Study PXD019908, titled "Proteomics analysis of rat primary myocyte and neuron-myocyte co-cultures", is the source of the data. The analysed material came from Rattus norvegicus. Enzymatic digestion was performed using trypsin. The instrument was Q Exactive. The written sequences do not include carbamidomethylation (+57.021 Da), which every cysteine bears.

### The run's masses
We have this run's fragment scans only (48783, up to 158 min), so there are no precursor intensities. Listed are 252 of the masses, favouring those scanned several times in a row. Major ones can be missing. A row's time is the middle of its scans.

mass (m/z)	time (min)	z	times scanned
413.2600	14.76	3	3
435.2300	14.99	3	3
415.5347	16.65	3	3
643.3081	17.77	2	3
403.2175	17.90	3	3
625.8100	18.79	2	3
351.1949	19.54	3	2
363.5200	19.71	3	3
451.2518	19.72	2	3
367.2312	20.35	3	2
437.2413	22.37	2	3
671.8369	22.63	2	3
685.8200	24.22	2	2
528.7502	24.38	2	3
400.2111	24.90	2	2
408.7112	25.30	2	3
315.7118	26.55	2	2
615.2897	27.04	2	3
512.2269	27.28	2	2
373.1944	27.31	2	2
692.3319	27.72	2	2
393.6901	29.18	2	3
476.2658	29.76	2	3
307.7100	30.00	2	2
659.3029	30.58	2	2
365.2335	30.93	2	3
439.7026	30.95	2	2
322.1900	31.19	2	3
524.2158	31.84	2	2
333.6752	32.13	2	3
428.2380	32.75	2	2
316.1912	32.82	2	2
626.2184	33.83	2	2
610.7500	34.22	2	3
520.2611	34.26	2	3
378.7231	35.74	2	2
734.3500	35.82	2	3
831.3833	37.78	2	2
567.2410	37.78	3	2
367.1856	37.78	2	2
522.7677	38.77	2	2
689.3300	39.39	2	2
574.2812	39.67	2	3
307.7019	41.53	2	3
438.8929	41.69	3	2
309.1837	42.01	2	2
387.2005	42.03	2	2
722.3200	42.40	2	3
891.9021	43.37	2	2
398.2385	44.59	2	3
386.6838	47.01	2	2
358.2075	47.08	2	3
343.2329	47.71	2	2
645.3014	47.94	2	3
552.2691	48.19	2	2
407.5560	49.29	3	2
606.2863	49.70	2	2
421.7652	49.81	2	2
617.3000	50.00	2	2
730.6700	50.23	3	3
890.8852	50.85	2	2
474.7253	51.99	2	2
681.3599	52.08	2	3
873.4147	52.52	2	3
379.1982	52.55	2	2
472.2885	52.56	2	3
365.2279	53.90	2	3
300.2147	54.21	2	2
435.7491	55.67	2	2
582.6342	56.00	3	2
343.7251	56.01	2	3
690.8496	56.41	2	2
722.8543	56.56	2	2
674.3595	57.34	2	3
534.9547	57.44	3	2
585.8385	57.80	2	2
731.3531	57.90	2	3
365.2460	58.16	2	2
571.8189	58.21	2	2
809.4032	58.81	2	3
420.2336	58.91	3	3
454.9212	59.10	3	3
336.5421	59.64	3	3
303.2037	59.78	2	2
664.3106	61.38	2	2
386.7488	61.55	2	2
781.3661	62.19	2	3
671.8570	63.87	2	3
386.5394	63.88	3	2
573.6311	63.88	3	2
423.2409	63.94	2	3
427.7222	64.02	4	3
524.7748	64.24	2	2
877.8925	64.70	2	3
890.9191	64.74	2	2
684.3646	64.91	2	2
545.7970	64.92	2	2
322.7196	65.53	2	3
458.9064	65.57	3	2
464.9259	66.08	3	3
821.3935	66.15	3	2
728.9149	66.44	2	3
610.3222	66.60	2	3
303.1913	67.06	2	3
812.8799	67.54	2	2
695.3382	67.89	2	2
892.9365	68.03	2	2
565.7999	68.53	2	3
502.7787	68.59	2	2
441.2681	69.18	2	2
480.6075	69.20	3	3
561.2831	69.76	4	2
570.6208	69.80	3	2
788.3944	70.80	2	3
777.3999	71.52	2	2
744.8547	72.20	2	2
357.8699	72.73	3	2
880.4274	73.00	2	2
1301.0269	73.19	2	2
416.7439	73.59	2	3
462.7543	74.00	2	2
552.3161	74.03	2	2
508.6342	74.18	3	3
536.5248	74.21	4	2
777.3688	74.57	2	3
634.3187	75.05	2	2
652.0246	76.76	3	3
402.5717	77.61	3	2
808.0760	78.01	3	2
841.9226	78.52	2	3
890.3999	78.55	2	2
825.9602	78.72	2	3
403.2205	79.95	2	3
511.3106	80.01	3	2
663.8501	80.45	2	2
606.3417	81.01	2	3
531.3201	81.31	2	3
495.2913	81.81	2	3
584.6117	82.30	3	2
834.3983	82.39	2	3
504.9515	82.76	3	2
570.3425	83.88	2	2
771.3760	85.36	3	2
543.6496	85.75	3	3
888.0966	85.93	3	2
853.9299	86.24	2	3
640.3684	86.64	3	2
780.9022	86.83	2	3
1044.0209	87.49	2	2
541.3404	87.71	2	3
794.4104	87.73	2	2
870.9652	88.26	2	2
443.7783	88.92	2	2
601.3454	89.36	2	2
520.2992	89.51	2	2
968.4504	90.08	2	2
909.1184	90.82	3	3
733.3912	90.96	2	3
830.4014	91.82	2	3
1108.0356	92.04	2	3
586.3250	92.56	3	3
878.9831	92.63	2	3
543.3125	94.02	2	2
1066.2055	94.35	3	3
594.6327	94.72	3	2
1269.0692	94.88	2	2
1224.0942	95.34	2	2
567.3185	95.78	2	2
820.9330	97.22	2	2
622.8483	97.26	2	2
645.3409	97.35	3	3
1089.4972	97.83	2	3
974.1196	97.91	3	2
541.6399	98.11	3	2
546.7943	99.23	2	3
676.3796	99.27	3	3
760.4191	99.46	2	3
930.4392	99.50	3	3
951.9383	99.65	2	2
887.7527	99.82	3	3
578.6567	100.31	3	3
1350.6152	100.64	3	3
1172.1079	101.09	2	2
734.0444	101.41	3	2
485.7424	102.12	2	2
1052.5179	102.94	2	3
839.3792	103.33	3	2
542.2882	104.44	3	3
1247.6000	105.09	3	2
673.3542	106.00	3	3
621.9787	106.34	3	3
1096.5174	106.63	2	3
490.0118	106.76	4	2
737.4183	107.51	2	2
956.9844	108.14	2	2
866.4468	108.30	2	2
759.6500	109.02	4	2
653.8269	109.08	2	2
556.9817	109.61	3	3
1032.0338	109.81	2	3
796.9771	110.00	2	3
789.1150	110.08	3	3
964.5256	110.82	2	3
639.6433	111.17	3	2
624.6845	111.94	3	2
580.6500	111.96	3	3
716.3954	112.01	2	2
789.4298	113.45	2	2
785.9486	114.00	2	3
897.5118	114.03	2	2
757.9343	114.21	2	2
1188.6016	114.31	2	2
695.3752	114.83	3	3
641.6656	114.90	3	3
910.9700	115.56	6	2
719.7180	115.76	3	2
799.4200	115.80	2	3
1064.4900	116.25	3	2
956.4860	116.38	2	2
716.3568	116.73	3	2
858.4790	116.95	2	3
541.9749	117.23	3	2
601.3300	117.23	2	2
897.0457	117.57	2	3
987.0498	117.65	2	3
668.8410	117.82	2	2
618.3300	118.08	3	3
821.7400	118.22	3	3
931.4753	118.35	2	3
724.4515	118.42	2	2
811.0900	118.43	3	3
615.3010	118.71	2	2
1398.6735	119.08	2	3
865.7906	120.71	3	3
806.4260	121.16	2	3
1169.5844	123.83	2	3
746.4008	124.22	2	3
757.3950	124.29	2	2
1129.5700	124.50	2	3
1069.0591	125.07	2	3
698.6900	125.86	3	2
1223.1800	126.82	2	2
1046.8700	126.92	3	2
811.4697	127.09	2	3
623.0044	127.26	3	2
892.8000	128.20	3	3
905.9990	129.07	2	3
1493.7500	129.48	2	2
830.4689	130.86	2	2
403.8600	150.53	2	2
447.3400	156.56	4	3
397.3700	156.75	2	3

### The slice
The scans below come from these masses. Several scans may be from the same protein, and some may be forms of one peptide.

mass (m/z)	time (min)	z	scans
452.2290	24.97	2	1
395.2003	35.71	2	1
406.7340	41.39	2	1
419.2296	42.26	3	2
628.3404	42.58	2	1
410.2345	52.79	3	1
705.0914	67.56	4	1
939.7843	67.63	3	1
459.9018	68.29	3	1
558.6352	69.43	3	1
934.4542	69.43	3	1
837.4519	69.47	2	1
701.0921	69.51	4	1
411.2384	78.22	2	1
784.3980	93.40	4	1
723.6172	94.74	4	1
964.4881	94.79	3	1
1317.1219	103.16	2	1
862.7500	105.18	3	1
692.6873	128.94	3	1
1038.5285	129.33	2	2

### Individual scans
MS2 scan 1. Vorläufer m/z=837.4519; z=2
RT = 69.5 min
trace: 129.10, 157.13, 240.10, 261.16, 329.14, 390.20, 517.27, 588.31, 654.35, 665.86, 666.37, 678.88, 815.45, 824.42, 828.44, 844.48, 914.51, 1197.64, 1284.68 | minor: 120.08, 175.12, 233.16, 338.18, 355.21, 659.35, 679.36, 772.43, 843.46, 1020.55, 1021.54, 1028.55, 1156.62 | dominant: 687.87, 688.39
ID: ALDPTRPVTFVSNTR
Assignment confidence: 90%
Annotated peaks: 120.08 -> imm F | 157.13 -> a2 | 175.12 -> y1 | 654.35 -> b6 | 678.88 -> y12-H2O²⁺ | 679.36 -> y12-NH3²⁺ | 687.87 -> y12²⁺ | 824.42 -> y7 | 828.44 -> prec-H2O²⁺ | 1020.55 -> y9 | 1197.64 -> b11 | 1284.68 -> b12
Probably co-isolated: FLEQQNAALAAEVNR/2 at m/z 837.43, with 261.16 -> b2 | 390.20 -> b3 | 517.27 -> y4 | 588.31 -> y5 | 772.43 -> y7 | 1028.55 -> y10

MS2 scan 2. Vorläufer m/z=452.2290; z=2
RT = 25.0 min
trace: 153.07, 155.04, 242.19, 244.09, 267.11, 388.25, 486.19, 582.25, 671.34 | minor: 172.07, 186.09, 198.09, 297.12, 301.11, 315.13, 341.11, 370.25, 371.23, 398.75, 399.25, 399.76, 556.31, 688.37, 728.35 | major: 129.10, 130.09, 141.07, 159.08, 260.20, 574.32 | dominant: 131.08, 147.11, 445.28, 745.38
ID: GTGNEGQLK
Assignment confidence: 99%
Annotated peaks: 129.10 -> y1-H2O | 130.09 -> y1-NH3 | 131.08 -> a2 | 141.07 -> b2-H2O | 147.11 -> y1 | 159.08 -> b2 | 172.07 -> int GN | 186.09 -> int GQ | 198.09 -> b3-H2O | 242.19 -> y2-H2O | 244.09 -> int NE | 260.20 -> y2 | 297.12 -> int EGQ-H2O | 301.11 -> int GNE | 315.13 -> int EGQ | 370.25 -> y3-H2O | 371.23 -> y3-NH3 | 388.25 -> y3 | 445.28 -> y4 | 556.31 -> y5-H2O | 574.32 -> y5 | 671.34 -> y6-NH3 | 688.37 -> y6 | 728.35 -> y7-NH3 | 745.38 -> y7

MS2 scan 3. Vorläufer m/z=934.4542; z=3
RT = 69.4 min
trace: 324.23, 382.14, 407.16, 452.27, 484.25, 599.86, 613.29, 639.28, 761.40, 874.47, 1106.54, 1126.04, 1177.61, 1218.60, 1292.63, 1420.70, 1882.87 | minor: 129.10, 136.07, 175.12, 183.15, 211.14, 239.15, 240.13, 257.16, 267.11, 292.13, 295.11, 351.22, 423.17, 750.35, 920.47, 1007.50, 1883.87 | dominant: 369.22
ID: MYQKPIIQSEYGADAVSGLHEDPPR
Assignment confidence: 99%
Annotated peaks: 136.07 -> imm Y | 175.12 -> y1 | 183.15 -> int PI-CO | 211.14 -> int PI | 257.16 -> int QK | 267.11 -> a2 | 292.13 -> int YQ | 295.11 -> b2 | 324.23 -> int PII | 351.22 -> y3-H2O | 369.22 -> y3 | 382.14 -> int HED | 407.16 -> int YGAD | 423.17 -> b3 | 484.25 -> y4 | 613.29 -> y5 | 750.35 -> y6 | 761.40 -> b6 | 874.47 -> b7 | 920.47 -> y8 | 1007.50 -> y9 | 1106.54 -> y10 | 1126.04 -> y21²⁺ | 1177.61 -> y11 | 1218.60 -> b10 | 1292.63 -> y12 | 1420.70 -> y14

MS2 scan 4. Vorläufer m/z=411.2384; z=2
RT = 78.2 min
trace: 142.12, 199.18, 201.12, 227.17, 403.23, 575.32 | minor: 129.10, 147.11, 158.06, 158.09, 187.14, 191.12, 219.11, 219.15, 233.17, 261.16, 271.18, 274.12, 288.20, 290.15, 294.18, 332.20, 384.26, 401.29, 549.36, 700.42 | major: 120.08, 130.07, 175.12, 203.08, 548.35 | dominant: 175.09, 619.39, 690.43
ID: MAAFILR
Assignment confidence: 99%
Annotated peaks: 120.08 -> imm F | 158.09 -> y1-NH3 | 175.09 -> a2 | 175.12 -> y1 | 191.12 -> int AF-CO | 199.18 -> int IL-CO | 203.08 -> b2 | 219.11 -> int AF | 227.17 -> int IL | 233.17 -> int FI-CO | 261.16 -> int FI | 271.18 -> y2-NH3 | 274.12 -> b3 | 288.20 -> y2 | 290.15 -> int AAF | 332.20 -> int AFI | 384.26 -> y3-NH3 | 401.29 -> y3 | 403.23 -> int AAFI | 548.35 -> y4 | 619.39 -> y5 | 690.43 -> y6

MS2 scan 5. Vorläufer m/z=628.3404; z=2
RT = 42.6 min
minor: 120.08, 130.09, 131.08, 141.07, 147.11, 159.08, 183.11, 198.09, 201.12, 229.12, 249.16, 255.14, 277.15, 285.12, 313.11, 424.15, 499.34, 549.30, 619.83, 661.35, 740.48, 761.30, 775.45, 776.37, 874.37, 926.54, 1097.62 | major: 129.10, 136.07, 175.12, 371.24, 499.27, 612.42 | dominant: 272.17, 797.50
Relative to scan 2, this peptide measures about 352.22 Da heavier. The peaks in common include that scan's b2. Moved by the same mass: scan 2's y1 to 499.34 (y4 here), y2 to 612.42 (y5 here), y3 to 740.48 (y6 here), y4 to 797.50 (y7 here), y5 to 926.54 (y8 here).
ID: GTGNEGQLKVPR
Assignment confidence: 99%
Annotated peaks: 131.08 -> a2 | 141.07 -> b2-H2O | 159.08 -> b2 | 175.12 -> y1 | 198.09 -> b3-H2O | 255.14 -> y2-NH3 | 272.17 -> y2 | 313.11 -> b4-NH3 | 371.24 -> y3 | 499.34 -> y4 | 549.30 -> y10²⁺ | 612.42 -> y5 | 619.83 -> prec-NH3²⁺ | 740.48 -> y6 | 797.50 -> y7 | 926.54 -> y8 | 1097.62 -> y10

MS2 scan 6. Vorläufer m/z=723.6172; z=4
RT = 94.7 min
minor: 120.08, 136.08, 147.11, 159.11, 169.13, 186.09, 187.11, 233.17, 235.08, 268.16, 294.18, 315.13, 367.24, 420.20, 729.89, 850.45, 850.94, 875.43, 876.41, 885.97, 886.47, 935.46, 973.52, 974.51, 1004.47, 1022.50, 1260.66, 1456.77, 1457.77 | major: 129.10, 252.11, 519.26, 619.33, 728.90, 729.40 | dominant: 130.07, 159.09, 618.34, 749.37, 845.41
ID: NHPAVVMWSVANEPVSSLKPAGYYFK
Assignment confidence: 99%
Annotated peaks: 120.08 -> imm F | 129.10 -> y1-H2O | 136.08 -> imm Y | 147.11 -> y1 | 159.09 -> imm W | 159.11 -> int SV-CO | 186.09 -> int AN | 187.11 -> int SV | 235.08 -> b2-NH3 | 252.11 -> b2 | 268.16 -> int PAV | 294.18 -> y2 | 315.13 -> int ANE | 420.20 -> b4 | 519.26 -> b5 | 618.34 -> b6 | 728.90 -> y13²⁺ | 729.40 -> y13²⁺+i | 749.37 -> b7 | 845.41 -> y7 | 850.45 -> y15²⁺ | 885.97 -> y16²⁺ | 886.47 -> y16²⁺+i | 935.46 -> b8 | 973.52 -> y8 | 1004.47 -> b9-H2O | 1022.50 -> b9 | 1260.66 -> y11 | 1456.77 -> y13 | 1457.77 -> y13+i

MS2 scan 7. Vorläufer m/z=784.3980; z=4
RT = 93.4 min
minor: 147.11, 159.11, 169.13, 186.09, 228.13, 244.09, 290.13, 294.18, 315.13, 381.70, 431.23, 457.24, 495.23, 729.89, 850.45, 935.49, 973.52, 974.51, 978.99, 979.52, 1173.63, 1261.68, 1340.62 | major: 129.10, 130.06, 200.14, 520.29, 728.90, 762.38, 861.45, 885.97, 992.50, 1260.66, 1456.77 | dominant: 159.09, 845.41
Compared with scan 6, this peptide measures about 243.12 Da heavier. Shared peaks include scan 6's y2, y7, y8, y11, y13, y13²⁺, y15²⁺ and y16²⁺. Shifted by that mass: that scan's b2 to 495.23 (b4 here), b5 to 762.38 (b7 here), b6 to 861.45 (b8 here), b7 to 992.50 (b9 here).
ID: DKNHPAVVMWSVANEPVSSLKPAGYYFK
Assignment confidence: 99%
Annotated peaks: 129.10 -> y1-H2O | 147.11 -> y1 | 159.09 -> imm W | 186.09 -> int AN | 244.09 -> int NE | 294.18 -> y2 | 315.13 -> int ANE | 381.70 -> b7²⁺ | 431.23 -> b8²⁺ | 457.24 -> y3 | 495.23 -> b4 | 728.90 -> y13²⁺ | 762.38 -> b7 | 845.41 -> y7 | 850.45 -> y15²⁺ | 861.45 -> b8 | 885.97 -> y16²⁺ | 935.49 -> y17²⁺ | 973.52 -> y8 | 974.51 -> b9-H2O | 978.99 -> y18²⁺ | 992.50 -> b9 | 1173.63 -> y10 | 1260.66 -> y11 | 1456.77 -> y13

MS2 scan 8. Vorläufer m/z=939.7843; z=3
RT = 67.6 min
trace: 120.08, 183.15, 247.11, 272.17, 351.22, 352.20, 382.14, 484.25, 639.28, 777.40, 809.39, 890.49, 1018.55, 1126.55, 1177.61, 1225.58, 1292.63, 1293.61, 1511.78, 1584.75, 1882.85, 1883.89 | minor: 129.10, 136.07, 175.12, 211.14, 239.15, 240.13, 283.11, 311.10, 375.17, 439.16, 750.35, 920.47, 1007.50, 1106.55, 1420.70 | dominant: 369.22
Compared with scan 3, this peptide measures about 15.99 Da heavier. Shared peaks include scan 3's y4, y6, y8, y9, y10, y11, y12 and y14. Shifted by that mass: scan 3's b2 to 311.10, b3 to 439.16, b6 to 777.40.
ID: M[+15.9949]YQKPIIQSEYGADAVSGLHEDPPR
Assignment confidence: 99%
Annotated peaks: 136.07 -> imm Y | 175.12 -> y1 | 183.15 -> int PI-CO | 211.14 -> int PI | 247.11 -> b2-CH4SO | 272.17 -> y2 | 283.11 -> a2 | 311.10 -> b2 | 351.22 -> y3-H2O | 352.20 -> y3-NH3 | 369.22 -> y3 | 375.17 -> b3-CH4SO | 382.14 -> int HED | 439.16 -> b3 | 484.25 -> y4 | 750.35 -> y6 | 777.40 -> b6 | 890.49 -> b7 | 920.47 -> y8 | 1007.50 -> y9 | 1018.55 -> b8 | 1106.55 -> y10 | 1177.61 -> y11 | 1292.63 -> y12 | 1420.70 -> y14

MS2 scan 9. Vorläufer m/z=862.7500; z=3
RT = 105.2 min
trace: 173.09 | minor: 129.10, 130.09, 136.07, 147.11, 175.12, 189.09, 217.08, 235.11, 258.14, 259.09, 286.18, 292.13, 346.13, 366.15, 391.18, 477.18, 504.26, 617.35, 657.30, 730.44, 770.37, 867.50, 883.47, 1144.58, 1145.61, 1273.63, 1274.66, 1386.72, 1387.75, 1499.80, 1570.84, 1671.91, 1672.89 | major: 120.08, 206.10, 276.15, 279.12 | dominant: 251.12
ID: MFSEEYQTALLENYHLILDEK
Assignment confidence: 99%
Annotated peaks: 120.08 -> imm F | 129.10 -> y1-H2O | 130.09 -> y1-NH3 | 136.07 -> imm Y | 147.11 -> y1 | 173.09 -> int TA | 189.09 -> int SE-CO | 217.08 -> int SE | 235.11 -> int FS | 251.12 -> a2 | 258.14 -> y2-H2O | 259.09 -> int EE | 276.15 -> y2 | 279.12 -> b2 | 286.18 -> int TAL | 292.13 -> int YQ | 346.13 -> int SEE | 366.15 -> b3 | 391.18 -> y3 | 477.18 -> b4-H2O | 504.26 -> y4 | 617.35 -> y5 | 730.44 -> y6 | 867.50 -> y7 | 1144.58 -> y9 | 1273.63 -> y10 | 1386.72 -> y11 | 1499.80 -> y12 | 1570.84 -> y13 | 1671.91 -> y14

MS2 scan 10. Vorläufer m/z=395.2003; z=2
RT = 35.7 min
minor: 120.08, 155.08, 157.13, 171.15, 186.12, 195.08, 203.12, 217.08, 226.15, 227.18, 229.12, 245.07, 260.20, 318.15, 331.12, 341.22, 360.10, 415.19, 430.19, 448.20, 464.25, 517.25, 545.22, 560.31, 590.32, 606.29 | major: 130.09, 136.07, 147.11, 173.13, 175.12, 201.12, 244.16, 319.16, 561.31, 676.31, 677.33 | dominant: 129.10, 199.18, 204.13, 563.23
ID: LLDEDGK
Assignment confidence: 99%
Annotated peaks: 129.10 -> y1-H2O | 130.09 -> y1-NH3 | 147.11 -> y1 | 186.12 -> y2-H2O | 199.18 -> a2 | 201.12 -> int LD-CO | 204.13 -> y2 | 217.08 -> int DE-CO | 227.18 -> b2 | 229.12 -> int LD | 245.07 -> int DE | 319.16 -> y3 | 360.10 -> int DED | 430.19 -> y4-H2O | 448.20 -> y4 | 545.22 -> y5-H2O | 563.23 -> y5 | 676.31 -> y6

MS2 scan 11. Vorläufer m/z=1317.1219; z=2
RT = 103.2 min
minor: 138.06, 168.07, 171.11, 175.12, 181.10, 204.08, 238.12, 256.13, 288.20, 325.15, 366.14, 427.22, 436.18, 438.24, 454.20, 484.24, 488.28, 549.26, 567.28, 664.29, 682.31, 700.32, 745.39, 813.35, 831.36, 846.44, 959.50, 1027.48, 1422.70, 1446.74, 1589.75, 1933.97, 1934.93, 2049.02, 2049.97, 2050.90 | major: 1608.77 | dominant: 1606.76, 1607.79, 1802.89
ID: ESGPTLDMPVPSSFNDITQEAELR
Assignment confidence: 90%
Annotated peaks: 175.12 -> y1 | 238.12 -> int GPT-H2O | 256.13 -> int GPT | 288.20 -> y2 | 427.22 -> int PTLD | 436.18 -> int SSFN | 454.20 -> b5-H2O | 488.28 -> y4 | 567.28 -> b6-H2O | 682.31 -> b7-H2O | 700.32 -> b7 | 745.39 -> y6 | 813.35 -> b8-H2O | 831.36 -> b8 | 846.44 -> y7 | 959.50 -> y8 | 1027.48 -> b10 | 1422.70 -> y12 | 1589.75 -> y14-NH3 | 1606.76 -> y14 | 1802.89 -> y16 | 1933.97 -> y17

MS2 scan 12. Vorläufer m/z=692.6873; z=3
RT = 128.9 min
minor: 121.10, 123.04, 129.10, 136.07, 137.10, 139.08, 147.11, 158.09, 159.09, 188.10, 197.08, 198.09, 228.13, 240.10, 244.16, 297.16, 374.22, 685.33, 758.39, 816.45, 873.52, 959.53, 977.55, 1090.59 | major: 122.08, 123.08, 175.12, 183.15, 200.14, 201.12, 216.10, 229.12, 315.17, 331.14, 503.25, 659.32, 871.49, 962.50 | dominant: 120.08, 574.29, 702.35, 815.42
ID: NTVLCAVVEQFLQAEQAR
Assignment confidence: 99%
Annotated peaks: 120.08 -> imm F | 158.09 -> y1-NH3 | 175.12 -> y1 | 188.10 -> a2 | 198.09 -> b2-H2O | 201.12 -> int TV | 216.10 -> b2 | 297.16 -> b3-H2O | 315.17 -> b3 | 331.14 -> int CAV | 374.22 -> y3 | 503.25 -> y4 | 574.29 -> y5 | 659.32 -> b6 | 685.33 -> y6-NH3 | 702.35 -> y6 | 758.39 -> b7 | 815.42 -> y7 | 962.50 -> y8

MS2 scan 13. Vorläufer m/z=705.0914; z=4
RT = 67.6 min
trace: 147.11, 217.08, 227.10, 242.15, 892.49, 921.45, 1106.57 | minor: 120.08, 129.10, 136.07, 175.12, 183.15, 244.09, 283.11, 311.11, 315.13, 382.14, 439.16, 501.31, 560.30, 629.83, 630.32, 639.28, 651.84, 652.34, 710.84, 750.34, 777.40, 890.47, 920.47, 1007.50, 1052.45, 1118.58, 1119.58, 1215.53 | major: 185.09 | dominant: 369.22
The same neutral mass as scan 8, at another charge and at about the same time. Shared peaks include scan 8's b3, b6, y1, y3, y6, y8, y9 and y10.
ID: M[+15.9949]YQKPIIQSEYGADAVSGLHEDPPR
Assignment confidence: 90%
Annotated peaks: 136.07 -> imm Y | 175.12 -> y1 | 217.08 -> int SE | 242.15 -> int IQ | 244.09 -> int GAD | 283.11 -> a2 | 311.11 -> b2 | 369.22 -> y3 | 382.14 -> int HED | 439.16 -> b3 | 710.84 -> y14²⁺ | 750.34 -> y6 | 777.40 -> b6 | 890.47 -> b7 | 920.47 -> y8 | 1007.50 -> y9 | 1106.57 -> y10

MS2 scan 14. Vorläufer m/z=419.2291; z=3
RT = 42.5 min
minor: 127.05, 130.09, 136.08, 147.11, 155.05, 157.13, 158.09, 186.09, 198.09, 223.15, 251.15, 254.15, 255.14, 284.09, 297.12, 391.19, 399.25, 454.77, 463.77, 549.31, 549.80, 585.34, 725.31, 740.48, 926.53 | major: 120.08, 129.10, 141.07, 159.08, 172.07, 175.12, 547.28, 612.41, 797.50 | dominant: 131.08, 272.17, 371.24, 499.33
Same neutral mass as scan 5, in a different charge state and at about the same time. Recurring here: scan 5's y2, y3, y4, y5, y6, y7, y8 and y10²⁺.
ID: GTGNEGQLKVPR
Assignment confidence: 99%
Annotated peaks: 131.08 -> a2 | 141.07 -> b2-H2O | 158.09 -> y1-NH3 | 159.08 -> b2 | 172.07 -> int GN | 175.12 -> y1 | 186.09 -> int GQ | 198.09 -> b3-H2O | 255.14 -> y2-NH3 | 272.17 -> y2 | 371.24 -> y3 | 399.25 -> y7²⁺ | 454.77 -> y8-H2O²⁺ | 463.77 -> y8²⁺ | 499.33 -> y4 | 549.31 -> y10²⁺ | 612.41 -> y5 | 740.48 -> y6 | 797.50 -> y7 | 926.53 -> y8

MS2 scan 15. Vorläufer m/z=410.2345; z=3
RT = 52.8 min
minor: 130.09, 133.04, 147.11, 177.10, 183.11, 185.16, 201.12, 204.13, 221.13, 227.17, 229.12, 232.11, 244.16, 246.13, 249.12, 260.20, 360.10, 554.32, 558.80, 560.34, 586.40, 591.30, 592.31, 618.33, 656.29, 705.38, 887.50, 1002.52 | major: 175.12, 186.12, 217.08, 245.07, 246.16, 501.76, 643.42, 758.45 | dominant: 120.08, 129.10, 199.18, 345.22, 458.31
Relative to scan 10, this peptide measures about 439.30 Da heavier. Shared peaks include scan 10's b2. Shifted by that mass: scan 10's y1 to 586.40 (y5 here), y2 to 643.42 (y6 here), y3 to 758.45 (y7 here), y4 to 887.50 (y8 here), y5 to 1002.52 (y9 here).
ID: LLDEDGKIVAR
Assignment confidence: 99%
Annotated peaks: 175.12 -> y1 | 186.12 -> int GK | 199.18 -> a2 | 201.12 -> int LD-CO | 217.08 -> int DE-CO | 227.17 -> b2 | 229.12 -> int LD | 245.07 -> int DE | 246.16 -> y2 | 345.22 -> y3 | 360.10 -> int DED | 458.31 -> y4 | 501.76 -> y9²⁺ | 586.40 -> y5 | 643.42 -> y6 | 758.45 -> y7 | 887.50 -> y8 | 1002.52 -> y9

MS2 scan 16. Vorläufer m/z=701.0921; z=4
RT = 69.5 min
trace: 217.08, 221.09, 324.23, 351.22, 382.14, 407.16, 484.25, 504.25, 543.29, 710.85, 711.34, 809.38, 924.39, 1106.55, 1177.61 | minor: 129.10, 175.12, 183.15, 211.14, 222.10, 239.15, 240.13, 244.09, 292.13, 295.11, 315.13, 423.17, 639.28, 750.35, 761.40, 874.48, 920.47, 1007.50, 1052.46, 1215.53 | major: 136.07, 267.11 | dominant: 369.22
The same neutral mass as scan 3, at another charge and at about the same time. Recurring here: scan 3's y1, y3, y4, y6, y8, y9, y10 and y11.
ID: MYQKPIIQSEYGADAVSGLHEDPPR
Assignment confidence: 99%
Annotated peaks: 136.07 -> imm Y | 175.12 -> y1 | 183.15 -> int PI-CO | 211.14 -> int PI | 217.08 -> int SE | 221.09 -> int YG | 244.09 -> int GAD | 267.11 -> a2 | 292.13 -> int YQ | 295.11 -> b2 | 315.13 -> int GADA | 324.23 -> int PII | 351.22 -> y3-H2O | 369.22 -> y3 | 382.14 -> int HED | 407.16 -> int YGAD | 423.17 -> b3 | 484.25 -> y4 | 504.25 -> y9²⁺ | 710.85 -> y14²⁺ | 711.34 -> b12-NH3²⁺ | 750.35 -> y6 | 761.40 -> b6 | 874.48 -> b7 | 920.47 -> y8 | 1007.50 -> y9 | 1106.55 -> y10 | 1177.61 -> y11

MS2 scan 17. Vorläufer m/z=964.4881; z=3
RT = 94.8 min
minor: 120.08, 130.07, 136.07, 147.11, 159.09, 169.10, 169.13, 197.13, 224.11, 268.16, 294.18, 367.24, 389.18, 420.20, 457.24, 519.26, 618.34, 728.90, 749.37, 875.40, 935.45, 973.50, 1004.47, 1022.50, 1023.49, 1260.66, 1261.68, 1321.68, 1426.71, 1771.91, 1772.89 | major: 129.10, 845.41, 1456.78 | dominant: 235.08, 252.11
The same neutral mass as scan 6, at another charge and at about the same time. Recurring here: scan 6's b8, y1, y2, y7, y8, y11, y13 and y13²⁺.
ID: NHPAVVMWSVANEPVSSLKPAGYYFK
Assignment confidence: 99%
Annotated peaks: 120.08 -> imm F | 129.10 -> y1-H2O | 136.07 -> imm Y | 147.11 -> y1 | 159.09 -> imm W | 169.10 -> int PA | 169.13 -> int PV-CO | 197.13 -> int PV | 224.11 -> a2 | 235.08 -> b2-NH3 | 252.11 -> b2 | 268.16 -> int PAV | 294.18 -> y2 | 420.20 -> b4 | 457.24 -> y3 | 519.26 -> b5 | 618.34 -> b6 | 728.90 -> y13²⁺ | 749.37 -> b7 | 845.41 -> y7 | 935.45 -> b8 | 973.50 -> y8 | 1004.47 -> b9-H2O | 1260.66 -> y11 | 1456.78 -> y13

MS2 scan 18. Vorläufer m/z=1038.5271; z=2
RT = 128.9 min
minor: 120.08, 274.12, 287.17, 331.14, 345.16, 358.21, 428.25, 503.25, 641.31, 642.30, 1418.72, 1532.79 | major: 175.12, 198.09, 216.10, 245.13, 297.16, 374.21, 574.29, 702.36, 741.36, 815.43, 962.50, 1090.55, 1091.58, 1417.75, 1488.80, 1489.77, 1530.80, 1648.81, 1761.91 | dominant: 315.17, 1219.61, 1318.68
The same neutral mass as scan 12, in a different charge state and at about the same time. Recurring here: that scan's b3, y1, y3, y4, y5, y6, y7 and y8.
ID: NTVLCAVVEQFLQAEQAR
Assignment confidence: 99%
Annotated peaks: 120.08 -> imm F | 175.12 -> y1 | 198.09 -> b2-H2O | 216.10 -> b2 | 274.12 -> int LC | 287.17 -> a3 | 297.16 -> b3-H2O | 315.17 -> b3 | 331.14 -> int CAV | 345.16 -> int LCA | 374.21 -> y3 | 428.25 -> b4 | 503.25 -> y4 | 574.29 -> y5 | 641.31 -> b6-H2O | 642.30 -> b6-NH3 | 702.36 -> y6 | 741.36 -> b7-NH3 | 815.43 -> y7 | 962.50 -> y8 | 1090.55 -> y9 | 1219.61 -> y10 | 1318.68 -> y11 | 1417.75 -> y12 | 1488.80 -> y13 | 1648.81 -> y14 | 1761.91 -> y15

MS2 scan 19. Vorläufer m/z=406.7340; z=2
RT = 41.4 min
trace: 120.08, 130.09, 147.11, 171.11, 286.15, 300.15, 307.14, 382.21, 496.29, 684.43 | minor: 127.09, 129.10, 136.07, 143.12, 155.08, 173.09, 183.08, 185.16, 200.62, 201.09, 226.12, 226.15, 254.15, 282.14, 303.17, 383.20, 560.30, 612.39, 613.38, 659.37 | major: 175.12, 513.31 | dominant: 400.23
ID: EAVLPQR
Assignment confidence: 99%
Annotated peaks: 143.12 -> int AV-CO | 171.11 -> int AV | 173.09 -> a2 | 175.12 -> y1 | 183.08 -> b2-H2O | 201.09 -> b2 | 226.12 -> int PQ | 282.14 -> b3-H2O | 286.15 -> y2-NH3 | 300.15 -> b3 | 303.17 -> y2 | 383.20 -> y3-NH3 | 400.23 -> y3 | 496.29 -> y4-NH3 | 513.31 -> y4 | 612.39 -> y5

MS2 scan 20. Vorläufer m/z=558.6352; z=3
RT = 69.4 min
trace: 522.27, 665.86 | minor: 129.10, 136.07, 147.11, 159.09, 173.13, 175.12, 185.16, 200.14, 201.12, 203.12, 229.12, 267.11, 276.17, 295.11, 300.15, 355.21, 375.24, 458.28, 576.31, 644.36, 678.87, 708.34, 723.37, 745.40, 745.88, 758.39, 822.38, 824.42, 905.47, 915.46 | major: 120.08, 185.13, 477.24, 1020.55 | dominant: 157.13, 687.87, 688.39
Same neutral mass as scan 1, in a different charge state and at about the same time. Recurring here: that scan's y1, y7, y9 and y12²⁺.
ID: ALDPTRPVTFVSNTR
Assignment confidence: 99%
Annotated peaks: 120.08 -> imm F | 157.13 -> a2 | 173.13 -> int VT-CO | 175.12 -> y1 | 185.13 -> b2 | 201.12 -> int VT | 229.12 -> int LD | 276.17 -> y2 | 300.15 -> b3 | 355.21 -> int PTR | 477.24 -> y4 | 576.31 -> y5 | 678.87 -> y12-H2O²⁺ | 687.87 -> y12²⁺ | 723.37 -> y6 | 745.40 -> y13²⁺ | 824.42 -> y7 | 905.47 -> y8-H2O | 1020.55 -> y9

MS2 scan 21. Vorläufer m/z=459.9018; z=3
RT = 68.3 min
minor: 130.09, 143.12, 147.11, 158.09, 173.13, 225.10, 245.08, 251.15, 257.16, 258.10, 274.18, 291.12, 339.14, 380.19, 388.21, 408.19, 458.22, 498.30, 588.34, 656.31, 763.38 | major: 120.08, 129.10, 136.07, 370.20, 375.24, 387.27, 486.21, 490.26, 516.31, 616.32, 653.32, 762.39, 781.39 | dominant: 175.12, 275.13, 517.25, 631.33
ID: HHLEVMDELVR
Assignment confidence: 99%
Annotated peaks: 158.09 -> y1-NH3 | 175.12 -> y1 | 245.08 -> int DE | 251.15 -> int HL | 257.16 -> y2-NH3 | 274.18 -> y2 | 275.13 -> b2 | 370.20 -> b3-H2O | 387.27 -> y3 | 388.21 -> b3 | 498.30 -> y4-H2O | 516.31 -> y4 | 517.25 -> b4 | 616.32 -> b5 | 631.33 -> y5 | 762.39 -> y6

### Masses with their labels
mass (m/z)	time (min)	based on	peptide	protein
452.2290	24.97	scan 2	GTGNEGQLK	Gusb
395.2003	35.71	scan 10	LLDEDGK	Gusb
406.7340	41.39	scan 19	EAVLPQR	Gusb
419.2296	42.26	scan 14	GTGNEGQLKVPR	Gusb
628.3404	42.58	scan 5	GTGNEGQLKVPR	Gusb
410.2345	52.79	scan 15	LLDEDGKIVAR	Gusb
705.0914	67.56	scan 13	M[+15.9949]YQKPIIQSEYGADAVSGLHEDPPR	Gusb
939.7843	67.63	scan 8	M[+15.9949]YQKPIIQSEYGADAVSGLHEDPPR	Gusb
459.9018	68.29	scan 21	HHLEVMDELVR	Gusb
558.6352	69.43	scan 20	ALDPTRPVTFVSNTR	Gusb
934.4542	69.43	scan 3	MYQKPIIQSEYGADAVSGLHEDPPR	Gusb
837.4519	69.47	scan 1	ALDPTRPVTFVSNTR	Gusb
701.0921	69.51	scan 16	MYQKPIIQSEYGADAVSGLHEDPPR	Gusb
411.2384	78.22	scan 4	MAAFILR	Gusb
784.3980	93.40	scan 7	DKNHPAVVMWSVANEPVSSLKPAGYYFK	Gusb
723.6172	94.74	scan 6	NHPAVVMWSVANEPVSSLKPAGYYFK	Gusb
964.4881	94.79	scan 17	NHPAVVMWSVANEPVSSLKPAGYYFK	Gusb
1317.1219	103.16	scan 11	ESGPTLDMPVPSSFNDITQEAELR	Gusb
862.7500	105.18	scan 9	MFSEEYQTALLENYHLILDEK	Gusb
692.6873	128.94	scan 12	NTVLCAVVEQFLQAEQAR	Trim25
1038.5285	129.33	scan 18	NTVLCAVVEQFLQAEQAR	Trim25

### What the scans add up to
- Scans 1, 2, 3, 4, 5, 6, 7, 8, 9, 10, 11, 13, 14, 15, 16, 17, 19, 20 and 21: 13 peptides of Beta-glucuronidase (Gusb, P06760). These scans cover residues 70-93, 104-110, 261-283, 421-431, 433-460, 468-482, 527-572 and 613-619 of its 648 residues.